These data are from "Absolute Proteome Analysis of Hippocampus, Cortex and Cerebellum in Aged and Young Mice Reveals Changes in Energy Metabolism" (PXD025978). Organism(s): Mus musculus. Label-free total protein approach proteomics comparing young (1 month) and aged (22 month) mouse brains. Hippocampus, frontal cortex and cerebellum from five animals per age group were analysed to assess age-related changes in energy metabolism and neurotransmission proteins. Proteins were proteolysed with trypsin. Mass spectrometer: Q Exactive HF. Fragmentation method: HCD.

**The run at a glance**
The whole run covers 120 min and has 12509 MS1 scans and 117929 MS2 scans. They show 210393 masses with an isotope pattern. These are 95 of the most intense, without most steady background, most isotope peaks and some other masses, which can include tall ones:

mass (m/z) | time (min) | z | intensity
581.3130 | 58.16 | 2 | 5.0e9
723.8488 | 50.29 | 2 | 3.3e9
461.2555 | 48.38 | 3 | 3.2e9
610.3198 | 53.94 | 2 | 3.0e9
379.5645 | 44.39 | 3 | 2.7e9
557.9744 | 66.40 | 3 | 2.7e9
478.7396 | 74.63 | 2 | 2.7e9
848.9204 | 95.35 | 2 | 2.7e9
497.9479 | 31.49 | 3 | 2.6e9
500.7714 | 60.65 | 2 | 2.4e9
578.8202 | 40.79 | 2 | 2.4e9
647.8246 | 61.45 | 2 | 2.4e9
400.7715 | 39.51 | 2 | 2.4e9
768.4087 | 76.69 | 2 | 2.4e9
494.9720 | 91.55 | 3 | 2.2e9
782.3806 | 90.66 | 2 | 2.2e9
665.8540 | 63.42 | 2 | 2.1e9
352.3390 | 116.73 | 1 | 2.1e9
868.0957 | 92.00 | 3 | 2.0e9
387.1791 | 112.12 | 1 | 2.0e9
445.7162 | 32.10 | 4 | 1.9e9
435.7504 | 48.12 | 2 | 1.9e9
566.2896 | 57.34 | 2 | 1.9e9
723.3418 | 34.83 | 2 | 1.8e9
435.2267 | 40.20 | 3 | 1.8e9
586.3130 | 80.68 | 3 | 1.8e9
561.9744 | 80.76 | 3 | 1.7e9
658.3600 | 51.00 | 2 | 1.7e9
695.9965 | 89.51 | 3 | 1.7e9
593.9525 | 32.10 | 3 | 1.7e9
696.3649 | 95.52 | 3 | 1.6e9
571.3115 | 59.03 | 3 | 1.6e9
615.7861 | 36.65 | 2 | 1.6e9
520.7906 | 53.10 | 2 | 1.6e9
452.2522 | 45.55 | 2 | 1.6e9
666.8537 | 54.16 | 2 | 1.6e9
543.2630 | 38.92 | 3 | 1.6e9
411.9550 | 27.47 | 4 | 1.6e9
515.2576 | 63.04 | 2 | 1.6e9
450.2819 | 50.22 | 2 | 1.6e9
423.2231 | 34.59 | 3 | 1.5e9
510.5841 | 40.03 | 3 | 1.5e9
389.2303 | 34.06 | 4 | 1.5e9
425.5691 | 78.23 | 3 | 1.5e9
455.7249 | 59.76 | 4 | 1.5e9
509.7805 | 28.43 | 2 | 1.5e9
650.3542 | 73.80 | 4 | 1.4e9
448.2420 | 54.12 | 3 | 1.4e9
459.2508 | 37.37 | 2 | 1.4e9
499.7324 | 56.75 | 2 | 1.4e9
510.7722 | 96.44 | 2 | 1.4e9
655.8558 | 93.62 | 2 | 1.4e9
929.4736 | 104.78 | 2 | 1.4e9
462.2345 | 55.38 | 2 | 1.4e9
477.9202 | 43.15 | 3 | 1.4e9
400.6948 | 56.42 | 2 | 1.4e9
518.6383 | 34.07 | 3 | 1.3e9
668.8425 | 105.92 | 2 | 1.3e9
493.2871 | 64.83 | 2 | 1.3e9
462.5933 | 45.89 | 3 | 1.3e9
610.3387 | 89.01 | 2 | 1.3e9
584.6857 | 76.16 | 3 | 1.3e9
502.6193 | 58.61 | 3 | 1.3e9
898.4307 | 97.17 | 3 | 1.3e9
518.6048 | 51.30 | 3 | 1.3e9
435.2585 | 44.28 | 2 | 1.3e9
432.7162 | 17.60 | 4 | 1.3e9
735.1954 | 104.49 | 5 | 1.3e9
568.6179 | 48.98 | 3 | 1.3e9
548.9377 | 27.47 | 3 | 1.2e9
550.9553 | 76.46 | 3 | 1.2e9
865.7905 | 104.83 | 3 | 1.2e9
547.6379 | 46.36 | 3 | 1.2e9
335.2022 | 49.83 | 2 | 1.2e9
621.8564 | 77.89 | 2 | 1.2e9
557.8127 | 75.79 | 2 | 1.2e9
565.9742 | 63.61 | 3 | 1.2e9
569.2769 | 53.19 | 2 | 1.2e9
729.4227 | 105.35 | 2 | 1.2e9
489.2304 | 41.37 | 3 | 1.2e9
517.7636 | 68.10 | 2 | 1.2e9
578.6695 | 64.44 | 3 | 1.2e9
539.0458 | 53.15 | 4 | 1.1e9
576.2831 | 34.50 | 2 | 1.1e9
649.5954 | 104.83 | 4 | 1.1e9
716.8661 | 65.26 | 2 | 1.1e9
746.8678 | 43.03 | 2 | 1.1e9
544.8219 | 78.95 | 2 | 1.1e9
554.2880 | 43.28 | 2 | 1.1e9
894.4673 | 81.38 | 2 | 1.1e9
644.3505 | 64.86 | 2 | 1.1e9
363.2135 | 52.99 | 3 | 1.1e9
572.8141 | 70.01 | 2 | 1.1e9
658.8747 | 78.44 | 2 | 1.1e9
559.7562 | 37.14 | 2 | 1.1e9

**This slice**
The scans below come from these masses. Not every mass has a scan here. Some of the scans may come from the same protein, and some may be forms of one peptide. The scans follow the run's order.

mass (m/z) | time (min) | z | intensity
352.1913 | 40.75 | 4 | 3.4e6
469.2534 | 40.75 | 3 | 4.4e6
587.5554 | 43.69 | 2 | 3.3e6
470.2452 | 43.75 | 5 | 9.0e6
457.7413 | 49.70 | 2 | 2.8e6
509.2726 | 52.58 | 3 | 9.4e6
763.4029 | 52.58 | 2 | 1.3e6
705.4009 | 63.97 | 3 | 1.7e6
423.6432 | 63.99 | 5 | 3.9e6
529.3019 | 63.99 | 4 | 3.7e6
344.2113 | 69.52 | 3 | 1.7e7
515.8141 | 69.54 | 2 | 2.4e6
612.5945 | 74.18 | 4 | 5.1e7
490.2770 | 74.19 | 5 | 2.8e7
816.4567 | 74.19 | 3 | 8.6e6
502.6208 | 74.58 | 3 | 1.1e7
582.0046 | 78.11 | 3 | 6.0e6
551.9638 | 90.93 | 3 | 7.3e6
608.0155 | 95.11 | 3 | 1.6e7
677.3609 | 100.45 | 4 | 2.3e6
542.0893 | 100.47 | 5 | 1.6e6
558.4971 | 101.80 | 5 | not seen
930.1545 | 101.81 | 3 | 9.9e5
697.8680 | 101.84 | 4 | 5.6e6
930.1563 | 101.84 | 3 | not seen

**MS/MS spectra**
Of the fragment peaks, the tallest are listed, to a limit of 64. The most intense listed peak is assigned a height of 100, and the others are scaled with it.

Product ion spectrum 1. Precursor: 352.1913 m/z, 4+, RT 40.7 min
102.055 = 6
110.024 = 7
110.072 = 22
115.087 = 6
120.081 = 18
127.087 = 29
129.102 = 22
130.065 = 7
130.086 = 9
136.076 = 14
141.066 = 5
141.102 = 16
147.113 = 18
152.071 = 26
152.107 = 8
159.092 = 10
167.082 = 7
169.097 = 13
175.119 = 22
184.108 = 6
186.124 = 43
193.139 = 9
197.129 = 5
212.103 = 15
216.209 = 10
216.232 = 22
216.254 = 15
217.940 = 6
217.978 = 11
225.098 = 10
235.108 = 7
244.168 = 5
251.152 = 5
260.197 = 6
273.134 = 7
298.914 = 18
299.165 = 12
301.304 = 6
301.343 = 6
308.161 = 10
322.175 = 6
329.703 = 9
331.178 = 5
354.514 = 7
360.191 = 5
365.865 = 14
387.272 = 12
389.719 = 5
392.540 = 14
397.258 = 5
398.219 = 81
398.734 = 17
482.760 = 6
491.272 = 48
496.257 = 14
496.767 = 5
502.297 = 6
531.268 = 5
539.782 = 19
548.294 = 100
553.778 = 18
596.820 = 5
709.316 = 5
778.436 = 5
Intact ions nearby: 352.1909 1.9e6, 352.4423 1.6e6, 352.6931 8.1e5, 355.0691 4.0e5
Interpreted peaks: y1 +R (175.119) | y3 +LV (387.272) | y4 +D (502.297) | y5²⁺ +R (329.703) | y7²⁺ +WH (491.272) | y8²⁺ +N (548.294) | y8³⁺ (365.865) | y9²⁺ +P (596.820) | y9³⁺ (398.219) | y9⁴⁺ (298.914) | y6-NH3 (778.436) | y6-NH3²⁺ (389.719) | y7-NH3²⁺ (482.760) | y8-NH3²⁺ (539.782) | a2 (186.124) | internal-PN-CO (184.108) | internal-VP (197.129) | internal-PN (212.103) | imm(H) (110.072) | imm(W) (159.092) | y9⁴⁺ M+1 (299.165)
Best match: NVPNWHRDLVR 99%

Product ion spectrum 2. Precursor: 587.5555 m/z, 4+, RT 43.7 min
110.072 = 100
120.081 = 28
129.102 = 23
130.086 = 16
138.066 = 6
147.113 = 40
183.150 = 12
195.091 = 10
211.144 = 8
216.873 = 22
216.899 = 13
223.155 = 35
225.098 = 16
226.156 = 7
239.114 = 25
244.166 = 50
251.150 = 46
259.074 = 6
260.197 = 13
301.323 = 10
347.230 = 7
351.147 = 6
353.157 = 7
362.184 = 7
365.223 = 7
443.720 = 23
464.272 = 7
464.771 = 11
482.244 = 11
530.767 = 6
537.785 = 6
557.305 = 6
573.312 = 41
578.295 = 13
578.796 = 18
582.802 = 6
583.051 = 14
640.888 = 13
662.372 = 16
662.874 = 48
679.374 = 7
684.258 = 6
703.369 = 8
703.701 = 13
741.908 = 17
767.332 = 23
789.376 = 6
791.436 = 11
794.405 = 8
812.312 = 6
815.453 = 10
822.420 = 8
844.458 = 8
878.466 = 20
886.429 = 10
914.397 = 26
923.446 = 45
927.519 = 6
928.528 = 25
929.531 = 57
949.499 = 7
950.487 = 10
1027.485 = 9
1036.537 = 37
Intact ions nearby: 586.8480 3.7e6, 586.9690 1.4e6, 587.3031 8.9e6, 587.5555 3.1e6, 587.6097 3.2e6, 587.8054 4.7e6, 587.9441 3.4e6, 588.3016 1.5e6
Interpreted peaks: y1 +K (147.113) | y2 +I (260.197) | y6²⁺ (365.223) | y7 +D (844.458) | y11²⁺ (640.888) | y14²⁺ +PDH (815.453) | y18³⁺ (703.369) | b2 +HT (239.114) | y1-H2O (129.102) | y1-NH3 (130.086) | precursor-H2O⁴⁺ (582.802) | precursor-NH3⁴⁺ (583.051) | imm(H) (110.072) | y18³⁺ M+1 (703.701)
Best match: HTPEDHPDHPLLLDAQRNIK with an M+1 precursor 90%

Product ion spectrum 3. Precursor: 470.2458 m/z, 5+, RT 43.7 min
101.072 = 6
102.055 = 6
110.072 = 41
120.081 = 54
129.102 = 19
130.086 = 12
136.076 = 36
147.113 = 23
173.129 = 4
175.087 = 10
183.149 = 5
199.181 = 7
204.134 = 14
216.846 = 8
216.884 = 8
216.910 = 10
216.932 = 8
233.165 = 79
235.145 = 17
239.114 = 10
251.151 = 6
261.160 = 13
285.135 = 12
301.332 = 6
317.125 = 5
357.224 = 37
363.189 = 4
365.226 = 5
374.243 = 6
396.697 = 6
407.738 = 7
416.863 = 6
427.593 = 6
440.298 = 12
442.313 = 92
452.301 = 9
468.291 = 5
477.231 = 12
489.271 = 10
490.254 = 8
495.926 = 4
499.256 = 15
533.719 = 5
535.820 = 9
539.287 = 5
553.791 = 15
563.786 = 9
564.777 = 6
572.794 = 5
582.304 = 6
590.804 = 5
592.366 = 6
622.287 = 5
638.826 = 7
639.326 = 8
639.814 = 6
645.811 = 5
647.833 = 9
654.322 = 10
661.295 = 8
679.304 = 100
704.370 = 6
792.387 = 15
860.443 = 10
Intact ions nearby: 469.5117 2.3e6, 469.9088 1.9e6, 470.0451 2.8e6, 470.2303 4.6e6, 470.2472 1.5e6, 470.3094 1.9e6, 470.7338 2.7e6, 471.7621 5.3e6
Interpreted peaks: y1 +K (147.113) | y3 +NI (374.243) | y6²⁺ +AQR (365.226) | y9²⁺ +LLD (535.820) | y10²⁺ +L (592.366) | y11³⁺ +P (427.593) | b2 +HT (239.114) | b9²⁺ (533.719) | y1-H2O (129.102) | y1-NH3 (130.086) | imm(Q) (101.072) | imm(E) (102.055) | imm(H) (110.072)
Best match: HTPEDHPDHPLLLDAQRNIK with an M+1 precursor 65%

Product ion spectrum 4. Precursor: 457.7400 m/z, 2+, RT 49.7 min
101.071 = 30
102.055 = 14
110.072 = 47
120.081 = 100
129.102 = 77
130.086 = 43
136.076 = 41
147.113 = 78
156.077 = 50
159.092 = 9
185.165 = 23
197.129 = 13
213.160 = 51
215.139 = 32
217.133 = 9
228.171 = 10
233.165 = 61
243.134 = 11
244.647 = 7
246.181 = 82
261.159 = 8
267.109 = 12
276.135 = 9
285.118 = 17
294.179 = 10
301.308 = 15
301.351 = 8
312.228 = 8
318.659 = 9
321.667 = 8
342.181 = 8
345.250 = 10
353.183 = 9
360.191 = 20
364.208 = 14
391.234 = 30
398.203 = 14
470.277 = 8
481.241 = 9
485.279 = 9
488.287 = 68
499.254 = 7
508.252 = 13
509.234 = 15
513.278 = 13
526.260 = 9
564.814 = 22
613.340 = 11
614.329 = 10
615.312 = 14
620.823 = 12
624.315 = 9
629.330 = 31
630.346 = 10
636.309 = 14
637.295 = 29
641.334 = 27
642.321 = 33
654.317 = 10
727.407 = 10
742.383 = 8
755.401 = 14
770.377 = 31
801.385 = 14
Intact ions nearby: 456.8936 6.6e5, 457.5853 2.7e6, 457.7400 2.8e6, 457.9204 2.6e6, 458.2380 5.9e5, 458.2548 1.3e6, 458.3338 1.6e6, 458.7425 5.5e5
Interpreted peaks: y1 +H (156.077) | y2 +E (285.118) | y3 +L (398.203) | y4 +Q (526.260) | y5 +Q (654.317) | y6 +F (801.385) | b2 +LF (261.159) | y2-H2O (267.109) | y4-H2O (508.252) | y4-NH3 (509.234) | y5-H2O (636.309) | y5-NH3 (637.295) | y5-H2O²⁺ (318.659) | b5-NH3 (613.340) | b6-NH3 (742.383) | a2 (233.165) | imm(Q) (101.071) | imm(E) (102.055) | imm(H) (110.072) | imm(F) (120.081)
Best match: LFQQLEH 99%

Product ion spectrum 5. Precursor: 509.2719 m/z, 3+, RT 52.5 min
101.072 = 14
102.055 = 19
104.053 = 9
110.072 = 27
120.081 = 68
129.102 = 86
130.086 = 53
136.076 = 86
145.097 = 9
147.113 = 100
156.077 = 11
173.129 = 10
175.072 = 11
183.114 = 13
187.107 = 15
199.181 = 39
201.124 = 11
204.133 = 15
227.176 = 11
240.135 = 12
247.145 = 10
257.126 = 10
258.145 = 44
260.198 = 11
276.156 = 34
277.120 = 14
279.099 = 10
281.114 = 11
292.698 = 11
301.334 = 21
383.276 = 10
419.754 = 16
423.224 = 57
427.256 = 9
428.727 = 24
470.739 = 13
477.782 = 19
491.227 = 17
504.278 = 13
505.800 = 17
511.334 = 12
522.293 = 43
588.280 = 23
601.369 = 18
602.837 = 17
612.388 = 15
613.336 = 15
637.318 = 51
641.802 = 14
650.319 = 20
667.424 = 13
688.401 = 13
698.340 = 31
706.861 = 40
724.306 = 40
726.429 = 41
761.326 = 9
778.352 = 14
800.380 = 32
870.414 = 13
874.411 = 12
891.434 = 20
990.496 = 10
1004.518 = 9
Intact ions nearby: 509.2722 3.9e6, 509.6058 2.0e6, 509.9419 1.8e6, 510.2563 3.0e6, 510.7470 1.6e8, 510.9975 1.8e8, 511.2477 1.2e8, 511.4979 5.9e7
Interpreted peaks: y1 +K (147.113) | y2 +E (276.156) | y3 +F (423.224) | y4 +V (522.293) | y5 +D (637.318) | y6 +Y (800.380) | y10²⁺ (650.319) | y11²⁺ +L (706.861) | b2 +IL (227.176) | b3 +R (383.276) | b4 +Q (511.334) | b5 +T (612.388) | b6 +N (726.429) | b8 +YD (1004.518) | y1-H2O (129.102) | y1-NH3 (130.086) | y2-H2O (258.145) | y4-H2O (504.278) | y10-NH3²⁺ (641.802) | y11-NH3²⁺ (698.340) | a2 (199.181) | internal-VF (247.145) | internal-FE (277.120) | internal-YD (279.099) | imm(Q) (101.072) | imm(E) (102.055) | imm(F) (120.081) | imm(Y) (136.076)
Best match: ILRQTNYDVFEK 99%

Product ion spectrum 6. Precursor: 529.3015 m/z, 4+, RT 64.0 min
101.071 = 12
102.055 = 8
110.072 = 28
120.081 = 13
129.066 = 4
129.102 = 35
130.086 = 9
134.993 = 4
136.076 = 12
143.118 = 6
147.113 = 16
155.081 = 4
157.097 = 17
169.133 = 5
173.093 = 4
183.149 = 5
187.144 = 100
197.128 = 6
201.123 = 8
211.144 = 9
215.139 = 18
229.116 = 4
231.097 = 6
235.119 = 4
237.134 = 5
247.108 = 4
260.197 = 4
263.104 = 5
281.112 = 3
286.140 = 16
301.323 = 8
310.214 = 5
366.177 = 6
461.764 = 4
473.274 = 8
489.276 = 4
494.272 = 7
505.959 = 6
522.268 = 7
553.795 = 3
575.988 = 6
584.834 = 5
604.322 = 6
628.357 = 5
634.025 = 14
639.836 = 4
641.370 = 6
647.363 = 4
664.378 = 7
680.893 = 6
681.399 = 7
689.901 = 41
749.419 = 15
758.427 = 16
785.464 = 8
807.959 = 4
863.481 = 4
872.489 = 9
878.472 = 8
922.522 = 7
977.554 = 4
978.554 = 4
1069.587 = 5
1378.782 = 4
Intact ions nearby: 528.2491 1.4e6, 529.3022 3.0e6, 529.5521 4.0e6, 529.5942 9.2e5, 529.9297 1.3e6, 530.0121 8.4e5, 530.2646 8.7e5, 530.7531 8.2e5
Interpreted peaks: y1 +K (147.113) | y2 +I (260.197) | y7 (785.464) | y8 +H (922.522) | y8²⁺ (461.764) | y9 +F (1069.587) | y10²⁺ +V (584.834) | y11²⁺ +L (641.370) | y12 +P (1378.782) | y12²⁺ (689.901) | y13²⁺ +H (758.427) | y13³⁺ (505.959) | y14²⁺ +V (807.959) | y15²⁺ +E (872.489) | y17³⁺ +GV (634.025) | b2 +TL (215.139) | y1-H2O (129.102) | y1-NH3 (130.086) | y12-H2O²⁺ (680.893) | y12-NH3²⁺ (681.399) | y13-H2O²⁺ (749.419) | y15-H2O²⁺ (863.481) | b2-H2O (197.128) | a2 (187.144) | internal-GP (155.081) | internal-GV (157.097) | internal-PL-CO (183.149) | internal-VE-CO (201.123) | internal-PL (211.144) | internal-VE (229.116) | internal-HP (235.119) | internal-VH (237.134) | internal-GVE (286.140) | internal-PLV (310.214) | internal-EVH (366.177) | imm(E) (102.055) | imm(H) (110.072) | imm(F) (120.081)
Best match: TLGVEVHPLVFHTNRGPIK 99%

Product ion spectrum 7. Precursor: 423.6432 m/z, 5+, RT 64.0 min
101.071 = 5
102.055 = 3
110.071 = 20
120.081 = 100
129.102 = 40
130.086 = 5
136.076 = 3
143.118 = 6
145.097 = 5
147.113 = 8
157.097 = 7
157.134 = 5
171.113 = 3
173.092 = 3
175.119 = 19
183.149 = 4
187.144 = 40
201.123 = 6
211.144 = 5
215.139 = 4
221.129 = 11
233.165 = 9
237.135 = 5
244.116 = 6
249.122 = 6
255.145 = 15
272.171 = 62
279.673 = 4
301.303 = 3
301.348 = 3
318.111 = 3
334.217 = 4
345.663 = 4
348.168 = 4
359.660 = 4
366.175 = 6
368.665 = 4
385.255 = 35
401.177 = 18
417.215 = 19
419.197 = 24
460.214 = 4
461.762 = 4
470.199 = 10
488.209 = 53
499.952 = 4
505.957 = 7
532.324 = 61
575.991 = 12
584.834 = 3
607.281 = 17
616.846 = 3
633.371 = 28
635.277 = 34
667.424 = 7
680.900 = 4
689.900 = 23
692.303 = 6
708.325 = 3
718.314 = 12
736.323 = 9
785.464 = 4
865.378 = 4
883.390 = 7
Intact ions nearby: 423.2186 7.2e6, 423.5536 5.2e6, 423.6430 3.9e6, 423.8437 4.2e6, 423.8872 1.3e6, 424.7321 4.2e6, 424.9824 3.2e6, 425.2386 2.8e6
Same neutral mass as scan 6, in a different charge state and at about the same time. Shared peaks include scan 6's b2, y1, y7, y8²⁺, y10²⁺, y12²⁺ and y13³⁺.
Interpreted peaks: y1 +K (147.113) | y7 (785.464) | y8²⁺ +H (461.762) | y10²⁺ +VF (584.834) | y12²⁺ +PL (689.900) | y13³⁺ +H (505.957) | b2 +TL (215.139) | y1-H2O (129.102) | y1-NH3 (130.086) | y12-H2O²⁺ (680.900) | a2 (187.144) | internal-EVH-H2O (348.168) | internal-EVH (366.175) | imm(E) (102.055) | imm(H) (110.071) | imm(F) (120.081)
Best match: TLGVEVHPLVFHTNRGPIK 90%

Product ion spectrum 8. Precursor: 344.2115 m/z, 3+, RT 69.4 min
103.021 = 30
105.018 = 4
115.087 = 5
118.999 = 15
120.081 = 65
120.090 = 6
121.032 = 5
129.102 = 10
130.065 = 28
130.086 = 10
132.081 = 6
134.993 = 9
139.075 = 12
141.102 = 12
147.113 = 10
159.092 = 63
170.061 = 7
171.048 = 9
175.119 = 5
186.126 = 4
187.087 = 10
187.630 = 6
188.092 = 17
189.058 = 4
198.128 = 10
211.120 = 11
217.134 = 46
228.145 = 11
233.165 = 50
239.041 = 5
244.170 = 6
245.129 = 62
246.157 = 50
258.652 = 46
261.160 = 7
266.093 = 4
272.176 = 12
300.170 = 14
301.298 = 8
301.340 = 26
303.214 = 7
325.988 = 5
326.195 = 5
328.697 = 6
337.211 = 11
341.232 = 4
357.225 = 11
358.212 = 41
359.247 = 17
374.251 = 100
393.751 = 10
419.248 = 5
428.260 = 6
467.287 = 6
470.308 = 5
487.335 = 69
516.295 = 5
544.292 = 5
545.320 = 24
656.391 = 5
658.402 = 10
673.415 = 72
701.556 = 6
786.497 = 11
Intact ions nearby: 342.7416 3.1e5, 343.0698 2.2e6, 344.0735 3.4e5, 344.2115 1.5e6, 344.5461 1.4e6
Interpreted peaks: y1 +K (147.113) | y2 +R (303.214) | y3 +A (374.251) | y3²⁺ (187.630) | y4 +L (487.335) | y4²⁺ (244.170) | y5 +W (673.415) | y5²⁺ (337.211) | y6 +L (786.497) | y6²⁺ (393.751) | y7²⁺ +F (467.287) | b2 +PF (245.129) | b3 +L (358.212) | b4 +W (544.292) | y1-H2O (129.102) | y1-NH3 (130.086) | y3-NH3 (357.225) | y4-NH3 (470.308) | y5-NH3 (656.391) | y5-NH3²⁺ (328.697) | a2 (217.134) | a4 (516.295) | internal-AR (228.145) | internal-FL-CO (233.165) | internal-FL (261.160) | internal-LW-CO (272.176) | internal-LW (300.170) | internal-LAR (341.232) | imm(F) (120.081) | imm(W) (159.092)
Best match: PFLWLARK 99%

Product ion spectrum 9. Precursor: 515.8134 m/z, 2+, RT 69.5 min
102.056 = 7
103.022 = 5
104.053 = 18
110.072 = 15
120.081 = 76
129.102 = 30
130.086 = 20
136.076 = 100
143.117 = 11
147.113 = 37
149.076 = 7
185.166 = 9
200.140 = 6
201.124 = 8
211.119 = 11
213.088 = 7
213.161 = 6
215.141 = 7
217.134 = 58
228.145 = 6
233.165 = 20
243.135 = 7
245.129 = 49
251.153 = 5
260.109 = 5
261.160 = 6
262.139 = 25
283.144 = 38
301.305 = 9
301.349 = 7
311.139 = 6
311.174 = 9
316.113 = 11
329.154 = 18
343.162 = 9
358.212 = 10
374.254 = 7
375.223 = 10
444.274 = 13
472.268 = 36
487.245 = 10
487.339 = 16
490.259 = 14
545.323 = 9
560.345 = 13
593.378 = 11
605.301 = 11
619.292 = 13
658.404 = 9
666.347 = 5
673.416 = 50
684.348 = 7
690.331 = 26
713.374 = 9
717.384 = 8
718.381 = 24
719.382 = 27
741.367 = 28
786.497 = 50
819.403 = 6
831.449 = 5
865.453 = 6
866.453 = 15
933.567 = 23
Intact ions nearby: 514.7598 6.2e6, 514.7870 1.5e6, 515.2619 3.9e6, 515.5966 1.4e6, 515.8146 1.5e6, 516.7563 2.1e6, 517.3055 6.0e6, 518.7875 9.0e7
The same neutral mass as scan 8, in a different charge state and at about the same time. Recurring here: that scan's b2, b3, y1, y3, y4, y5 and y6.
Interpreted peaks: y1 +K (147.113) | y3 +AR (374.254) | y4 +L (487.339) | y5 +W (673.416) | y6 +L (786.497) | y7 +F (933.567) | b2 +PF (245.129) | b3 +L (358.212) | y1-H2O (129.102) | y1-NH3 (130.086) | a2 (217.134) | imm(F) (120.081)
Best match: PFLWLARK 99%

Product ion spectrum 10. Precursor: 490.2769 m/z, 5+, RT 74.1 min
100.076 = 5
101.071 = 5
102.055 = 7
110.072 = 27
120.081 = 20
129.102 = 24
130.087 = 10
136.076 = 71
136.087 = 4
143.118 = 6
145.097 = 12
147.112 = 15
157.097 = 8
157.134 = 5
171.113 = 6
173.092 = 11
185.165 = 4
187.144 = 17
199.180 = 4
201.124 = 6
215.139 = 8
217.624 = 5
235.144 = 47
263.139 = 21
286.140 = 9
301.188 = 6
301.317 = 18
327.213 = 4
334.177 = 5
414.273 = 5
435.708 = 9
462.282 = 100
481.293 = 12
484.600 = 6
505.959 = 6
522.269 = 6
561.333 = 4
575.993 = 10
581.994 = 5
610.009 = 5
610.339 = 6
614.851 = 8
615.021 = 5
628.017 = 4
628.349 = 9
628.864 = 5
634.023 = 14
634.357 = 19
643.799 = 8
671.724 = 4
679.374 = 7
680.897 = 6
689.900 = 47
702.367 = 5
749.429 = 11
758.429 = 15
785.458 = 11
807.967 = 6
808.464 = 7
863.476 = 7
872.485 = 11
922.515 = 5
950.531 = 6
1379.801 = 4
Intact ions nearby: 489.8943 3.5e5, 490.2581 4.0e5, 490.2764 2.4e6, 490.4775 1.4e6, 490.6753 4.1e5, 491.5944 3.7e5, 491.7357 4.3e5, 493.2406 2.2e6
Relative to scan 7, the neutral mass is about 333.17 Da heavier. The peaks in common include scan 7's y1, y7 and y13³⁺.
Interpreted peaks: y1 +K (147.112) | y4 +GPI (414.273) | y7 +TNR (785.458) | y8 +H (922.515) | y13²⁺ (758.429) | y13³⁺ (505.959) | y14²⁺ +V (807.967) | y15²⁺ +E (872.485) | y15³⁺ (581.994) | y16³⁺ +V (615.021) | y17²⁺ +G (950.531) | y17³⁺ (634.023) | y18³⁺ +L (671.724) | b2 +YV (263.139) | b3 +A (334.177) | b13²⁺ (689.900) | y1-H2O (129.102) | y1-NH3 (130.087) | y13-H2O²⁺ (749.429) | y15-H2O²⁺ (863.476) | b13-H2O²⁺ (680.897) | a2 (235.144) | internal-VA-CO (143.118) | internal-AT-CO (145.097) | internal-GV (157.097) | internal-VA (171.113) | internal-AT (173.092) | internal-TL-CO (187.144) | internal-TL (215.139) | internal-GVE (286.140) | imm(E) (102.055) | imm(H) (110.072) | imm(F) (120.081) | imm(Y) (136.076) | y17³⁺ M+1 (634.357) | y14²⁺ M+1 (808.464)
Best match: YVATLGVEVHPLVFHTNRGPIK 99%

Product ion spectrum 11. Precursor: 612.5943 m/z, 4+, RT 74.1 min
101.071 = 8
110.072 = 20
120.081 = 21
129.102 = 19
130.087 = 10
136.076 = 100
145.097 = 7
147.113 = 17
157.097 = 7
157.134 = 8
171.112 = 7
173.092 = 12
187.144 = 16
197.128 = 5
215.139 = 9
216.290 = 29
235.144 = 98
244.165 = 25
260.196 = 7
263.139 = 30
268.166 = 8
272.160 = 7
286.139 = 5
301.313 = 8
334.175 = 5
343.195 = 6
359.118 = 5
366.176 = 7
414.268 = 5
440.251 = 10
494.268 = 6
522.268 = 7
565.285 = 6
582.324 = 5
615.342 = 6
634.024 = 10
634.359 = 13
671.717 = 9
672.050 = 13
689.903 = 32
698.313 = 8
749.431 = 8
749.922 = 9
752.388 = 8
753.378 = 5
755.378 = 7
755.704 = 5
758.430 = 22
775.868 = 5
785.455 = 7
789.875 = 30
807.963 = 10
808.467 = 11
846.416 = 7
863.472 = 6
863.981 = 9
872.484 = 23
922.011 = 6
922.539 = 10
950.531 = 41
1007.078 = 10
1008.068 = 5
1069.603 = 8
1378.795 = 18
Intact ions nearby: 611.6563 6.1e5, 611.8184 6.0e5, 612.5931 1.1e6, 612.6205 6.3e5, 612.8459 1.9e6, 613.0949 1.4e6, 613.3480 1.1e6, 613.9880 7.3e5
Same neutral mass as scan 10, in a different charge state and at about the same time. Shared peaks include scan 10's y4, y7, y13²⁺, y14²⁺, y15²⁺, y17²⁺, y17³⁺ and y18³⁺.
Interpreted peaks: y1 +K (147.113) | y2 +I (260.196) | y4 +GP (414.268) | y7 +TNR (785.455) | y9 +FH (1069.603) | y13²⁺ (758.430) | y14²⁺ +V (807.963) | y15²⁺ +E (872.484) | y16²⁺ +V (922.011) | y17²⁺ +G (950.531) | y17³⁺ (634.024) | y18²⁺ +L (1007.078) | y18³⁺ (671.717) | b2 +YV (263.139) | b3 +A (334.175) | b13 (1378.795) | b13²⁺ (689.903) | y1-H2O (129.102) | y1-NH3 (130.087) | y13-H2O²⁺ (749.431) | y13-NH3²⁺ (749.922) | y15-H2O²⁺ (863.472) | y15-NH3²⁺ (863.981) | a2 (235.144) | internal-AT-CO (145.097) | internal-GV (157.097) | internal-VA (171.112) | internal-AT (173.092) | internal-TL-CO (187.144) | internal-TL-H2O (197.128) | internal-TL (215.139) | internal-GPI (268.166) | internal-VAT (272.160) | internal-GVE (286.139) | internal-ATLG (343.195) | internal-EVH (366.176) | imm(H) (110.072) | imm(F) (120.081) | imm(Y) (136.076) | y17³⁺ M+1 (634.359) | y18³⁺ M+1 (672.050) | y14²⁺ M+1 (808.467)
Best match: YVATLGVEVHPLVFHTNRGPIK 99%

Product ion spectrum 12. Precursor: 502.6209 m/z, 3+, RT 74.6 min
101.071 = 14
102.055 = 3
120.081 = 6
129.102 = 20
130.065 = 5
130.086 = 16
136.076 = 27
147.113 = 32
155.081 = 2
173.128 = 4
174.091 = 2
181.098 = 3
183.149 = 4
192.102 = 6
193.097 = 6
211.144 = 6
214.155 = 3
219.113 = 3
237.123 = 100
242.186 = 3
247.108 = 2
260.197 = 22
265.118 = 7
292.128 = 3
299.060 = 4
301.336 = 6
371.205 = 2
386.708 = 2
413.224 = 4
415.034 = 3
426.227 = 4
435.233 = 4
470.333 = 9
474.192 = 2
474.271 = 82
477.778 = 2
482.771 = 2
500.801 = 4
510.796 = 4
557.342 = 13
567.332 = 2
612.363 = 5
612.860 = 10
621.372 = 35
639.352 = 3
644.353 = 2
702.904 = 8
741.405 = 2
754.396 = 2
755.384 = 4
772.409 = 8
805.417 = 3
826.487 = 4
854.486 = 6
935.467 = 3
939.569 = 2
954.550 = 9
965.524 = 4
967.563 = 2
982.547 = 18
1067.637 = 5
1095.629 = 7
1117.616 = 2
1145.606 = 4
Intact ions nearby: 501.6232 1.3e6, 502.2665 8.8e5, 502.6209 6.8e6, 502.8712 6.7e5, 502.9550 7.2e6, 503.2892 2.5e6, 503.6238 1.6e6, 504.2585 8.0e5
Interpreted peaks: none
Best match: unknown

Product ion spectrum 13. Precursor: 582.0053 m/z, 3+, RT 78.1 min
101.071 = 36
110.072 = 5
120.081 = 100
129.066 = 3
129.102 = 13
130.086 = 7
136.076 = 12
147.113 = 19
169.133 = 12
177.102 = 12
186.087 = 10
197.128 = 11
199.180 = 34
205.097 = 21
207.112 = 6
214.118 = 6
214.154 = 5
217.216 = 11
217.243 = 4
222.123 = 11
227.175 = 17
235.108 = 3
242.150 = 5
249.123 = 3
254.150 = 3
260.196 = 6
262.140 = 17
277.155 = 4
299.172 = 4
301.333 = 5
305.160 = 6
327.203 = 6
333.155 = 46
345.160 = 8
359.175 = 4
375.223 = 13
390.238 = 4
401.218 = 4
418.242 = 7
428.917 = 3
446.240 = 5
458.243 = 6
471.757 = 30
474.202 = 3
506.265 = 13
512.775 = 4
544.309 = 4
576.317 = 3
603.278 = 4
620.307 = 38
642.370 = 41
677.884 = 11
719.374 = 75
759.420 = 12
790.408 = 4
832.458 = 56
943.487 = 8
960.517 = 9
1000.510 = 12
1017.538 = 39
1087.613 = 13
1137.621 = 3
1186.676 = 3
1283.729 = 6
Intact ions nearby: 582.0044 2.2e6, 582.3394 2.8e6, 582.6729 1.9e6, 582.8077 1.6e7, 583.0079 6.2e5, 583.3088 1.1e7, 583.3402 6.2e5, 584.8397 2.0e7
Interpreted peaks: y1 +K (147.113) | y2 +L (260.196) | y10 (1087.613) | y10²⁺ (544.309) | y11 +V (1186.676) | y12 +P (1283.729) | y12²⁺ (642.370) | y13²⁺ +A (677.884) | y14²⁺ +Y (759.420) | b2 +IL (227.175) | b3 +Y (390.238) | y1-H2O (129.102) | y1-NH3 (130.086) | a2 (199.180) | internal-PVG (254.150) | imm(Y) (136.076)
Best match: ILYAPVGSEADRVILK 90%
Apparently also in the isolation window: FGQIVNMLDK, charge 2, m/z 582.81; its peaks: b2 (205.097) | y2 (262.140) | b3 (333.155) | y3 (375.223) | b4 (446.240) | y4 (506.265) | y5 (620.307) | y6 (719.374) | y7 (832.458) | y8 (960.517) | y9 (1017.538)

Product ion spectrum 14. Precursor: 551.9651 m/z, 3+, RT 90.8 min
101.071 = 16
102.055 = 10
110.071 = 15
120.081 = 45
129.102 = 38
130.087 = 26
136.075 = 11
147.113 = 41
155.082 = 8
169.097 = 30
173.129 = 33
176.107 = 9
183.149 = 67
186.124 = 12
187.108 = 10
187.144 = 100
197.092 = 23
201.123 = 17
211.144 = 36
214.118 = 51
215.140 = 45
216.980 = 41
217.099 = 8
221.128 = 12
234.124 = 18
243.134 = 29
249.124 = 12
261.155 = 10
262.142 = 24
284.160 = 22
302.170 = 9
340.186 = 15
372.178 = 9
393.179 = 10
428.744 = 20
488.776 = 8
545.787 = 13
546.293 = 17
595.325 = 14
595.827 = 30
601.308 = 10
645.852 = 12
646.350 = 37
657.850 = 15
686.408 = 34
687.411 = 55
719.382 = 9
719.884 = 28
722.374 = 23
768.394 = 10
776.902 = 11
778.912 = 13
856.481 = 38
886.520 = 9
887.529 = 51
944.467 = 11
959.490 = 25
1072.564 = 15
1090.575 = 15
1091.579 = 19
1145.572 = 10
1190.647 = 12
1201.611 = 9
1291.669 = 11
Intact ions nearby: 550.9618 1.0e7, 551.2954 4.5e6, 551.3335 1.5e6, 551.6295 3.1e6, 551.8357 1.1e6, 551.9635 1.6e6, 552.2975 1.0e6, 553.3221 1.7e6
Interpreted peaks: y1 +K (147.113) | y3 +GG (261.155) | y8 (856.481) | y8²⁺ (428.744) | y9 +C (959.490) | y10 +L (1072.564) | y11 +E (1201.611) | y11²⁺ (601.308) | y12²⁺ +L (657.850) | y13²⁺ +E (722.374) | y14²⁺ +L (778.912) | b2 +PL (211.144) | b3 +E (340.186) | y1-H2O (129.102) | y1-NH3 (130.087) | y2-H2O (186.124) | y2-NH3 (187.108) | b10-H2O (1090.575) | b10-H2O²⁺ (545.787) | a2 (183.149) | internal-VGG (214.118) | internal-ELE (372.178) | imm(E) (102.055) | b10-H2O²⁺ M+1 (546.293) | b10-H2O M+1 (1091.579)
Best match: PLELELCPGRWVGGK 99%

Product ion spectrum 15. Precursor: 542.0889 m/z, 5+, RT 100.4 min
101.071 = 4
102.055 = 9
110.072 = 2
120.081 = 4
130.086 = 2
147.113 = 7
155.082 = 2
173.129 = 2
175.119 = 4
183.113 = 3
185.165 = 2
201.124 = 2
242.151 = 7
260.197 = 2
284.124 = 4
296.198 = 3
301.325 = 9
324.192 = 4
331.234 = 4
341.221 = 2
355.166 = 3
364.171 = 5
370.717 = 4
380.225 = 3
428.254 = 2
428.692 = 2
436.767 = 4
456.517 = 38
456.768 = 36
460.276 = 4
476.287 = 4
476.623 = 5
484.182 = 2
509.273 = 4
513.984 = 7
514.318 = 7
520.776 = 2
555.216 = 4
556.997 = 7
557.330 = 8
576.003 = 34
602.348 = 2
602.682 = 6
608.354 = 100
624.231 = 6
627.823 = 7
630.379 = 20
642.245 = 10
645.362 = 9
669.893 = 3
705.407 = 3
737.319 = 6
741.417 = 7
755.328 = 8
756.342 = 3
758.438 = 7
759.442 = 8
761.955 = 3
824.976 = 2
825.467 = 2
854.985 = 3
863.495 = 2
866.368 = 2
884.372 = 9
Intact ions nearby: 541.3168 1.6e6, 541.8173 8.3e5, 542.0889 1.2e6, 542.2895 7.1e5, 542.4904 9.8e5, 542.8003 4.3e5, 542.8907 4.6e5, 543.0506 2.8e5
Interpreted peaks: y1 +R (175.119) | y12³⁺ (476.287) | y13³⁺ +L (513.984) | y14³⁺ +E (556.997) | y15²⁺ +G (863.495) | y15³⁺ (576.003) | y16³⁺ +P (608.354) | b5 (484.182) | b6 +A (555.216) | b7 +S (642.245) | b8 +L (755.328) | b9 +E (884.372) | y11-NH3²⁺ (669.893) | y12-NH3²⁺ (705.407) | y13-NH3²⁺ (761.955) | y15-NH3²⁺ (854.985) | b7-H2O (624.231) | b8-H2O (737.319) | b9-H2O (866.368) | internal-PG (155.082) | internal-SL-CO (173.129) | internal-SL-H2O (183.113) | internal-SL (201.124) | internal-EPG (284.124) | imm(E) (102.055) | imm(H) (110.072) | y12³⁺ M+1 (476.623) | y13³⁺ M+1 (514.318) | y14³⁺ M+1 (557.330)
Best match: GSDHSASLEPGELAELVRSVRLVER 90%

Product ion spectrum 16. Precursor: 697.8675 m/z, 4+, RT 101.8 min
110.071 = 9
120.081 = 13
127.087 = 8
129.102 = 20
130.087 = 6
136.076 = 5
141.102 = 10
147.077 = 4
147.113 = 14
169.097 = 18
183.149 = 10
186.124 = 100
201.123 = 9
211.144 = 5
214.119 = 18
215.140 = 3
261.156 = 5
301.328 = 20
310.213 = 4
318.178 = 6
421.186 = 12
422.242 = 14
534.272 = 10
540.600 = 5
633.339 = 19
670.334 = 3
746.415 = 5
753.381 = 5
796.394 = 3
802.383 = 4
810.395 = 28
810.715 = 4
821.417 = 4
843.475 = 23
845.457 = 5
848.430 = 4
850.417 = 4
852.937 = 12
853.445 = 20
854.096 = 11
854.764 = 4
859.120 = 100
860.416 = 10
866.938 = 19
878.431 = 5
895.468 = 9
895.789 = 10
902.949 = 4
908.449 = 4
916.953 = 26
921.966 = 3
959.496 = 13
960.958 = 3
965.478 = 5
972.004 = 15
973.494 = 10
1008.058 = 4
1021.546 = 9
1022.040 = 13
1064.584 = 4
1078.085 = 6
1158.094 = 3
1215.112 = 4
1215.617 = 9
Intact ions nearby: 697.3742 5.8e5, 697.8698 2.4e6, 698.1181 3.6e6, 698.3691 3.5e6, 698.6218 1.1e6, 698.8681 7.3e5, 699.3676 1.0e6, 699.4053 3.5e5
Interpreted peaks: y1 +K (147.113) | y2 +N (261.156) | y3 +G (318.178) | y4 +C (421.186) | y5 +L (534.272) | y6 +V (633.339) | y7 +I (746.415) | y8 +P (843.475) | y8²⁺ (422.242) | y22³⁺ (859.120) | b2 +NV (214.119) | b15²⁺ (916.953) | b16²⁺ +I (973.494) | y1-H2O (129.102) | y1-NH3 (130.087) | b15-NH3²⁺ (908.449) | a2 (186.124) | internal-IP-CO (183.149) | internal-IP (211.144) | internal-PIV (310.213) | imm(H) (110.071)
Best match: NVPNWHRDLVRVCENIPIVLCGNK 90%

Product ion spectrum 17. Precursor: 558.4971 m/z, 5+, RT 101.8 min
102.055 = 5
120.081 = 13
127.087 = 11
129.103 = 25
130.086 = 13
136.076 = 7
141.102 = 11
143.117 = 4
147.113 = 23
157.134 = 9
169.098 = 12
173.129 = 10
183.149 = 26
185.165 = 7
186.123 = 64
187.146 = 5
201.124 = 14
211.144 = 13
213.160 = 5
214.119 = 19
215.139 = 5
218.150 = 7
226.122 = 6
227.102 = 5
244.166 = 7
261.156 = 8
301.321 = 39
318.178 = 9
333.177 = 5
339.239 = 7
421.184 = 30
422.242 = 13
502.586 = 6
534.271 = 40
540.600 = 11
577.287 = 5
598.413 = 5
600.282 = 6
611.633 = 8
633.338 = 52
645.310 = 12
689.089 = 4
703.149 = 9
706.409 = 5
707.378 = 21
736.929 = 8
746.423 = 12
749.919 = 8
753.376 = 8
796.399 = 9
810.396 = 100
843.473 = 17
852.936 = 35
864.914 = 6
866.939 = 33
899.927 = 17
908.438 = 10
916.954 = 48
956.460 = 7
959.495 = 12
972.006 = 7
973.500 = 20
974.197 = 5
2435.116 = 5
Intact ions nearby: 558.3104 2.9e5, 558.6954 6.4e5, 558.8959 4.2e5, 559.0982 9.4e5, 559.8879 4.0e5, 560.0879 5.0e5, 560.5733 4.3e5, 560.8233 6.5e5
Same neutral mass as scan 16, at another charge and at about the same time. Recurring here: scan 16's y2, y3, y4, y5, y6, y7, y8 and y8²⁺.
Interpreted peaks: y1 +K (147.113) | y2 +N (261.156) | y3 +G (318.178) | y4 +C (421.184) | y5 +L (534.271) | y6 +V (633.338) | y7 +I (746.423) | y8 +P (843.473) | y8²⁺ (422.242) | b2 +NV (214.119) | b15²⁺ (916.954) | b15³⁺ (611.633) | b16²⁺ +I (973.500) | y1-H2O (129.103) | y1-NH3 (130.086) | b15-NH3²⁺ (908.438) | a2 (186.123) | imm(E) (102.055)
Best match: NVPNWHRDLVRVCENIPIVLCGNK 90%

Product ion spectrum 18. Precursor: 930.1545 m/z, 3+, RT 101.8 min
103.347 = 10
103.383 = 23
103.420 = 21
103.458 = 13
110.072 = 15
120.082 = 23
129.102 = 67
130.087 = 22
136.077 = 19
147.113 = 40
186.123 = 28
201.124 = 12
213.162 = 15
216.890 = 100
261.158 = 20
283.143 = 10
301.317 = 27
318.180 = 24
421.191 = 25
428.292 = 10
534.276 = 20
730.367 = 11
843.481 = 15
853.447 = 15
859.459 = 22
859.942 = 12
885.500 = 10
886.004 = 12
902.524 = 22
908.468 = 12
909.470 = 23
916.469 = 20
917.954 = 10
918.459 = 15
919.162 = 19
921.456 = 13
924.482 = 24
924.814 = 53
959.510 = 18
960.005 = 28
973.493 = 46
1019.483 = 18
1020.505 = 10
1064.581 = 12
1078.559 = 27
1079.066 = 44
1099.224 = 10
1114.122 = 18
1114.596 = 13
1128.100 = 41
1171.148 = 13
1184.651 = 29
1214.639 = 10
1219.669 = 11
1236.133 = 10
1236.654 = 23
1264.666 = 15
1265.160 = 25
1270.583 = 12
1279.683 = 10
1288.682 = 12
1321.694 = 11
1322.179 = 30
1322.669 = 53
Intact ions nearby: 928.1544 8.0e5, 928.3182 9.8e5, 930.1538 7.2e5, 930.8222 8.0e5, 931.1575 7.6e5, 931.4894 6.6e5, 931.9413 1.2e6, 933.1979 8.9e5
The same neutral mass as scan 16, in a different charge state and at about the same time. Recurring here: scan 16's b16²⁺, y1, y2, y3, y4, y5 and y8.
Interpreted peaks: y1 +K (147.113) | y2 +N (261.158) | y3 +G (318.180) | y4 +C (421.191) | y5 +L (534.276) | y8 +PIV (843.481) | y16²⁺ (885.500) | b8 (1019.483) | b14²⁺ (859.942) | b16²⁺ +NI (973.493) | b18²⁺ +PI (1078.559) | b19²⁺ +V (1128.100) | b20²⁺ +L (1184.651) | b21²⁺ +C (1236.133) | b22²⁺ +G (1264.666) | b23²⁺ +N (1321.694) | y1-H2O (129.102) | y1-NH3 (130.087) | y22-NH3²⁺ (1279.683) | b10-NH3 (1214.639) | a2 (186.123) | precursor-NH3³⁺ (924.482) | imm(H) (110.072) | y16²⁺ M+1 (886.004) | precursor-NH3³⁺ M+1 (924.814) | b18²⁺ M+1 (1079.066) | b22²⁺ M+1 (1265.160)
Best match: NVPNWHRDLVRVCENIPIVLCGNK 90%

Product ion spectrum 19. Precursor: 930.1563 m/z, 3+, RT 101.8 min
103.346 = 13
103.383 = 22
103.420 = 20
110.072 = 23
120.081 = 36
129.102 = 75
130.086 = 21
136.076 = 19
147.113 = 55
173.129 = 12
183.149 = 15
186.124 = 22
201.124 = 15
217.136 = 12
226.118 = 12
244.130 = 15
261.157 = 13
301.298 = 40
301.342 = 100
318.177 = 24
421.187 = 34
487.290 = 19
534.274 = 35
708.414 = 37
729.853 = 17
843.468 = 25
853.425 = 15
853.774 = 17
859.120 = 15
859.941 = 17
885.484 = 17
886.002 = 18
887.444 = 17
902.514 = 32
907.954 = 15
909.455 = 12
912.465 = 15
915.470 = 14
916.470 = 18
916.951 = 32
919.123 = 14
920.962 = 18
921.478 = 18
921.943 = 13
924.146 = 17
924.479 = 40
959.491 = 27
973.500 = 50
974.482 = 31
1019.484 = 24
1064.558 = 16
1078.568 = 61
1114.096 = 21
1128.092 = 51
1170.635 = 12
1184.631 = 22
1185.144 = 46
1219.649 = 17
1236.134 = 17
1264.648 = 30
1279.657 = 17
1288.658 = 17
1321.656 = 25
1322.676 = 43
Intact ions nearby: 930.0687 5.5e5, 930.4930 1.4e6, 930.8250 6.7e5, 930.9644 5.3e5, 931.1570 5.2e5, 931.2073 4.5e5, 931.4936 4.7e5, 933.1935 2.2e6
Same neutral mass as scan 17, in a different charge state and at about the same time. The peaks in common include scan 17's b15²⁺, b16²⁺, y1, y2, y3, y4, y5 and y8.
Interpreted peaks: y1 +K (147.113) | y2 +N (261.157) | y3 +G (318.177) | y4 +C (421.187) | y5 +L (534.274) | y8 +PIV (843.468) | y16²⁺ (885.484) | y22³⁺ (859.120) | b8 (1019.484) | b14²⁺ (859.941) | b15²⁺ +N (916.951) | b16²⁺ +I (973.500) | b18²⁺ +PI (1078.568) | b19²⁺ +V (1128.092) | b20²⁺ +L (1184.631) | b21²⁺ +C (1236.134) | b22²⁺ +G (1264.648) | b23²⁺ +N (1321.656) | y1-H2O (129.102) | y1-NH3 (130.086) | y2-NH3 (244.130) | y22-NH3²⁺ (1279.657) | b7-NH3 (887.444) | b15-H2O²⁺ (907.954) | a2 (186.124) | precursor-H2O³⁺ (924.146) | precursor-NH3³⁺ (924.479) | imm(H) (110.072)
Best match: NVPNWHRDLVRVCENIPIVLCGNK 90%

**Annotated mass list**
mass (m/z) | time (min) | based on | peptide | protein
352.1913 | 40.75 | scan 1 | NVPNWHRDLVR | Ran
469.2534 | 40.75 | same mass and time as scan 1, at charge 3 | NVPNWHRDLVR | Ran
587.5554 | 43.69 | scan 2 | HTPEDHPDHPLLLDAQRNIK with an M+1 precursor | Arhgef17
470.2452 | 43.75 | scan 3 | HTPEDHPDHPLLLDAQRNIK with an M+1 precursor (uncertain) | Arhgef17, if the peptide is right
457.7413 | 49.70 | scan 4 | LFQQLEH | Abca2
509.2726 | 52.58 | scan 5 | ILRQTNYDVFEK | Mrps15
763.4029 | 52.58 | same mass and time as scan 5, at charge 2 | ILRQTNYDVFEK | Mrps15
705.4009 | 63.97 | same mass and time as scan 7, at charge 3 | TLGVEVHPLVFHTNRGPIK | Ran
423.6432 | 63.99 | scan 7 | TLGVEVHPLVFHTNRGPIK | Ran
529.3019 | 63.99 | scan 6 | TLGVEVHPLVFHTNRGPIK | Ran
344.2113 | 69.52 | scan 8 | PFLWLARK | Ran
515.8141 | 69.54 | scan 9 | PFLWLARK | Ran
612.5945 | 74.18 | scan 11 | YVATLGVEVHPLVFHTNRGPIK | Ran
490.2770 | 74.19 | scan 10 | YVATLGVEVHPLVFHTNRGPIK | Ran
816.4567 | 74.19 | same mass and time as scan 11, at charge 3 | YVATLGVEVHPLVFHTNRGPIK | Ran
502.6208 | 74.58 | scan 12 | not assigned | -
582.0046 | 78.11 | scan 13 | ILYAPVGSEADRVILK | Abca2
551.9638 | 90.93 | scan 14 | PLELELCPGRWVGGK | Nans
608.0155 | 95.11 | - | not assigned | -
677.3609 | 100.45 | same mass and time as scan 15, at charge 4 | GSDHSASLEPGELAELVRSVRLVER | Nans
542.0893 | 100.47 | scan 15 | GSDHSASLEPGELAELVRSVRLVER | Nans
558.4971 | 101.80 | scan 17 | NVPNWHRDLVRVCENIPIVLCGNK | Ran
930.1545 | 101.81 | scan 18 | NVPNWHRDLVRVCENIPIVLCGNK | Ran
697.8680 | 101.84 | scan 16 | NVPNWHRDLVRVCENIPIVLCGNK | Ran
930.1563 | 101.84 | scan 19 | NVPNWHRDLVRVCENIPIVLCGNK | Ran

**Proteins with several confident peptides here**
- Scans 1, 6, 7, 8, 9, 10, 11, 16, 17, 18 and 19: 5 peptides of GTP-binding nuclear protein Ran (Ran, P62827). These scans cover residues 39-60, 100-123 and 160-167 of its 216 residues.
- Scans 4 and 13: 2 peptides of ATP-binding cassette sub-family A member 2 (Abca2, P41234). These scans cover residues 459-474 and 1291-1297 of its 2434 residues.
- Scans 14 and 15: 2 peptides of N-acetylneuraminate-9-phosphate synthase (Nans, Q99J77). These scans cover residues 2-16 and 247-271 of its 359 residues.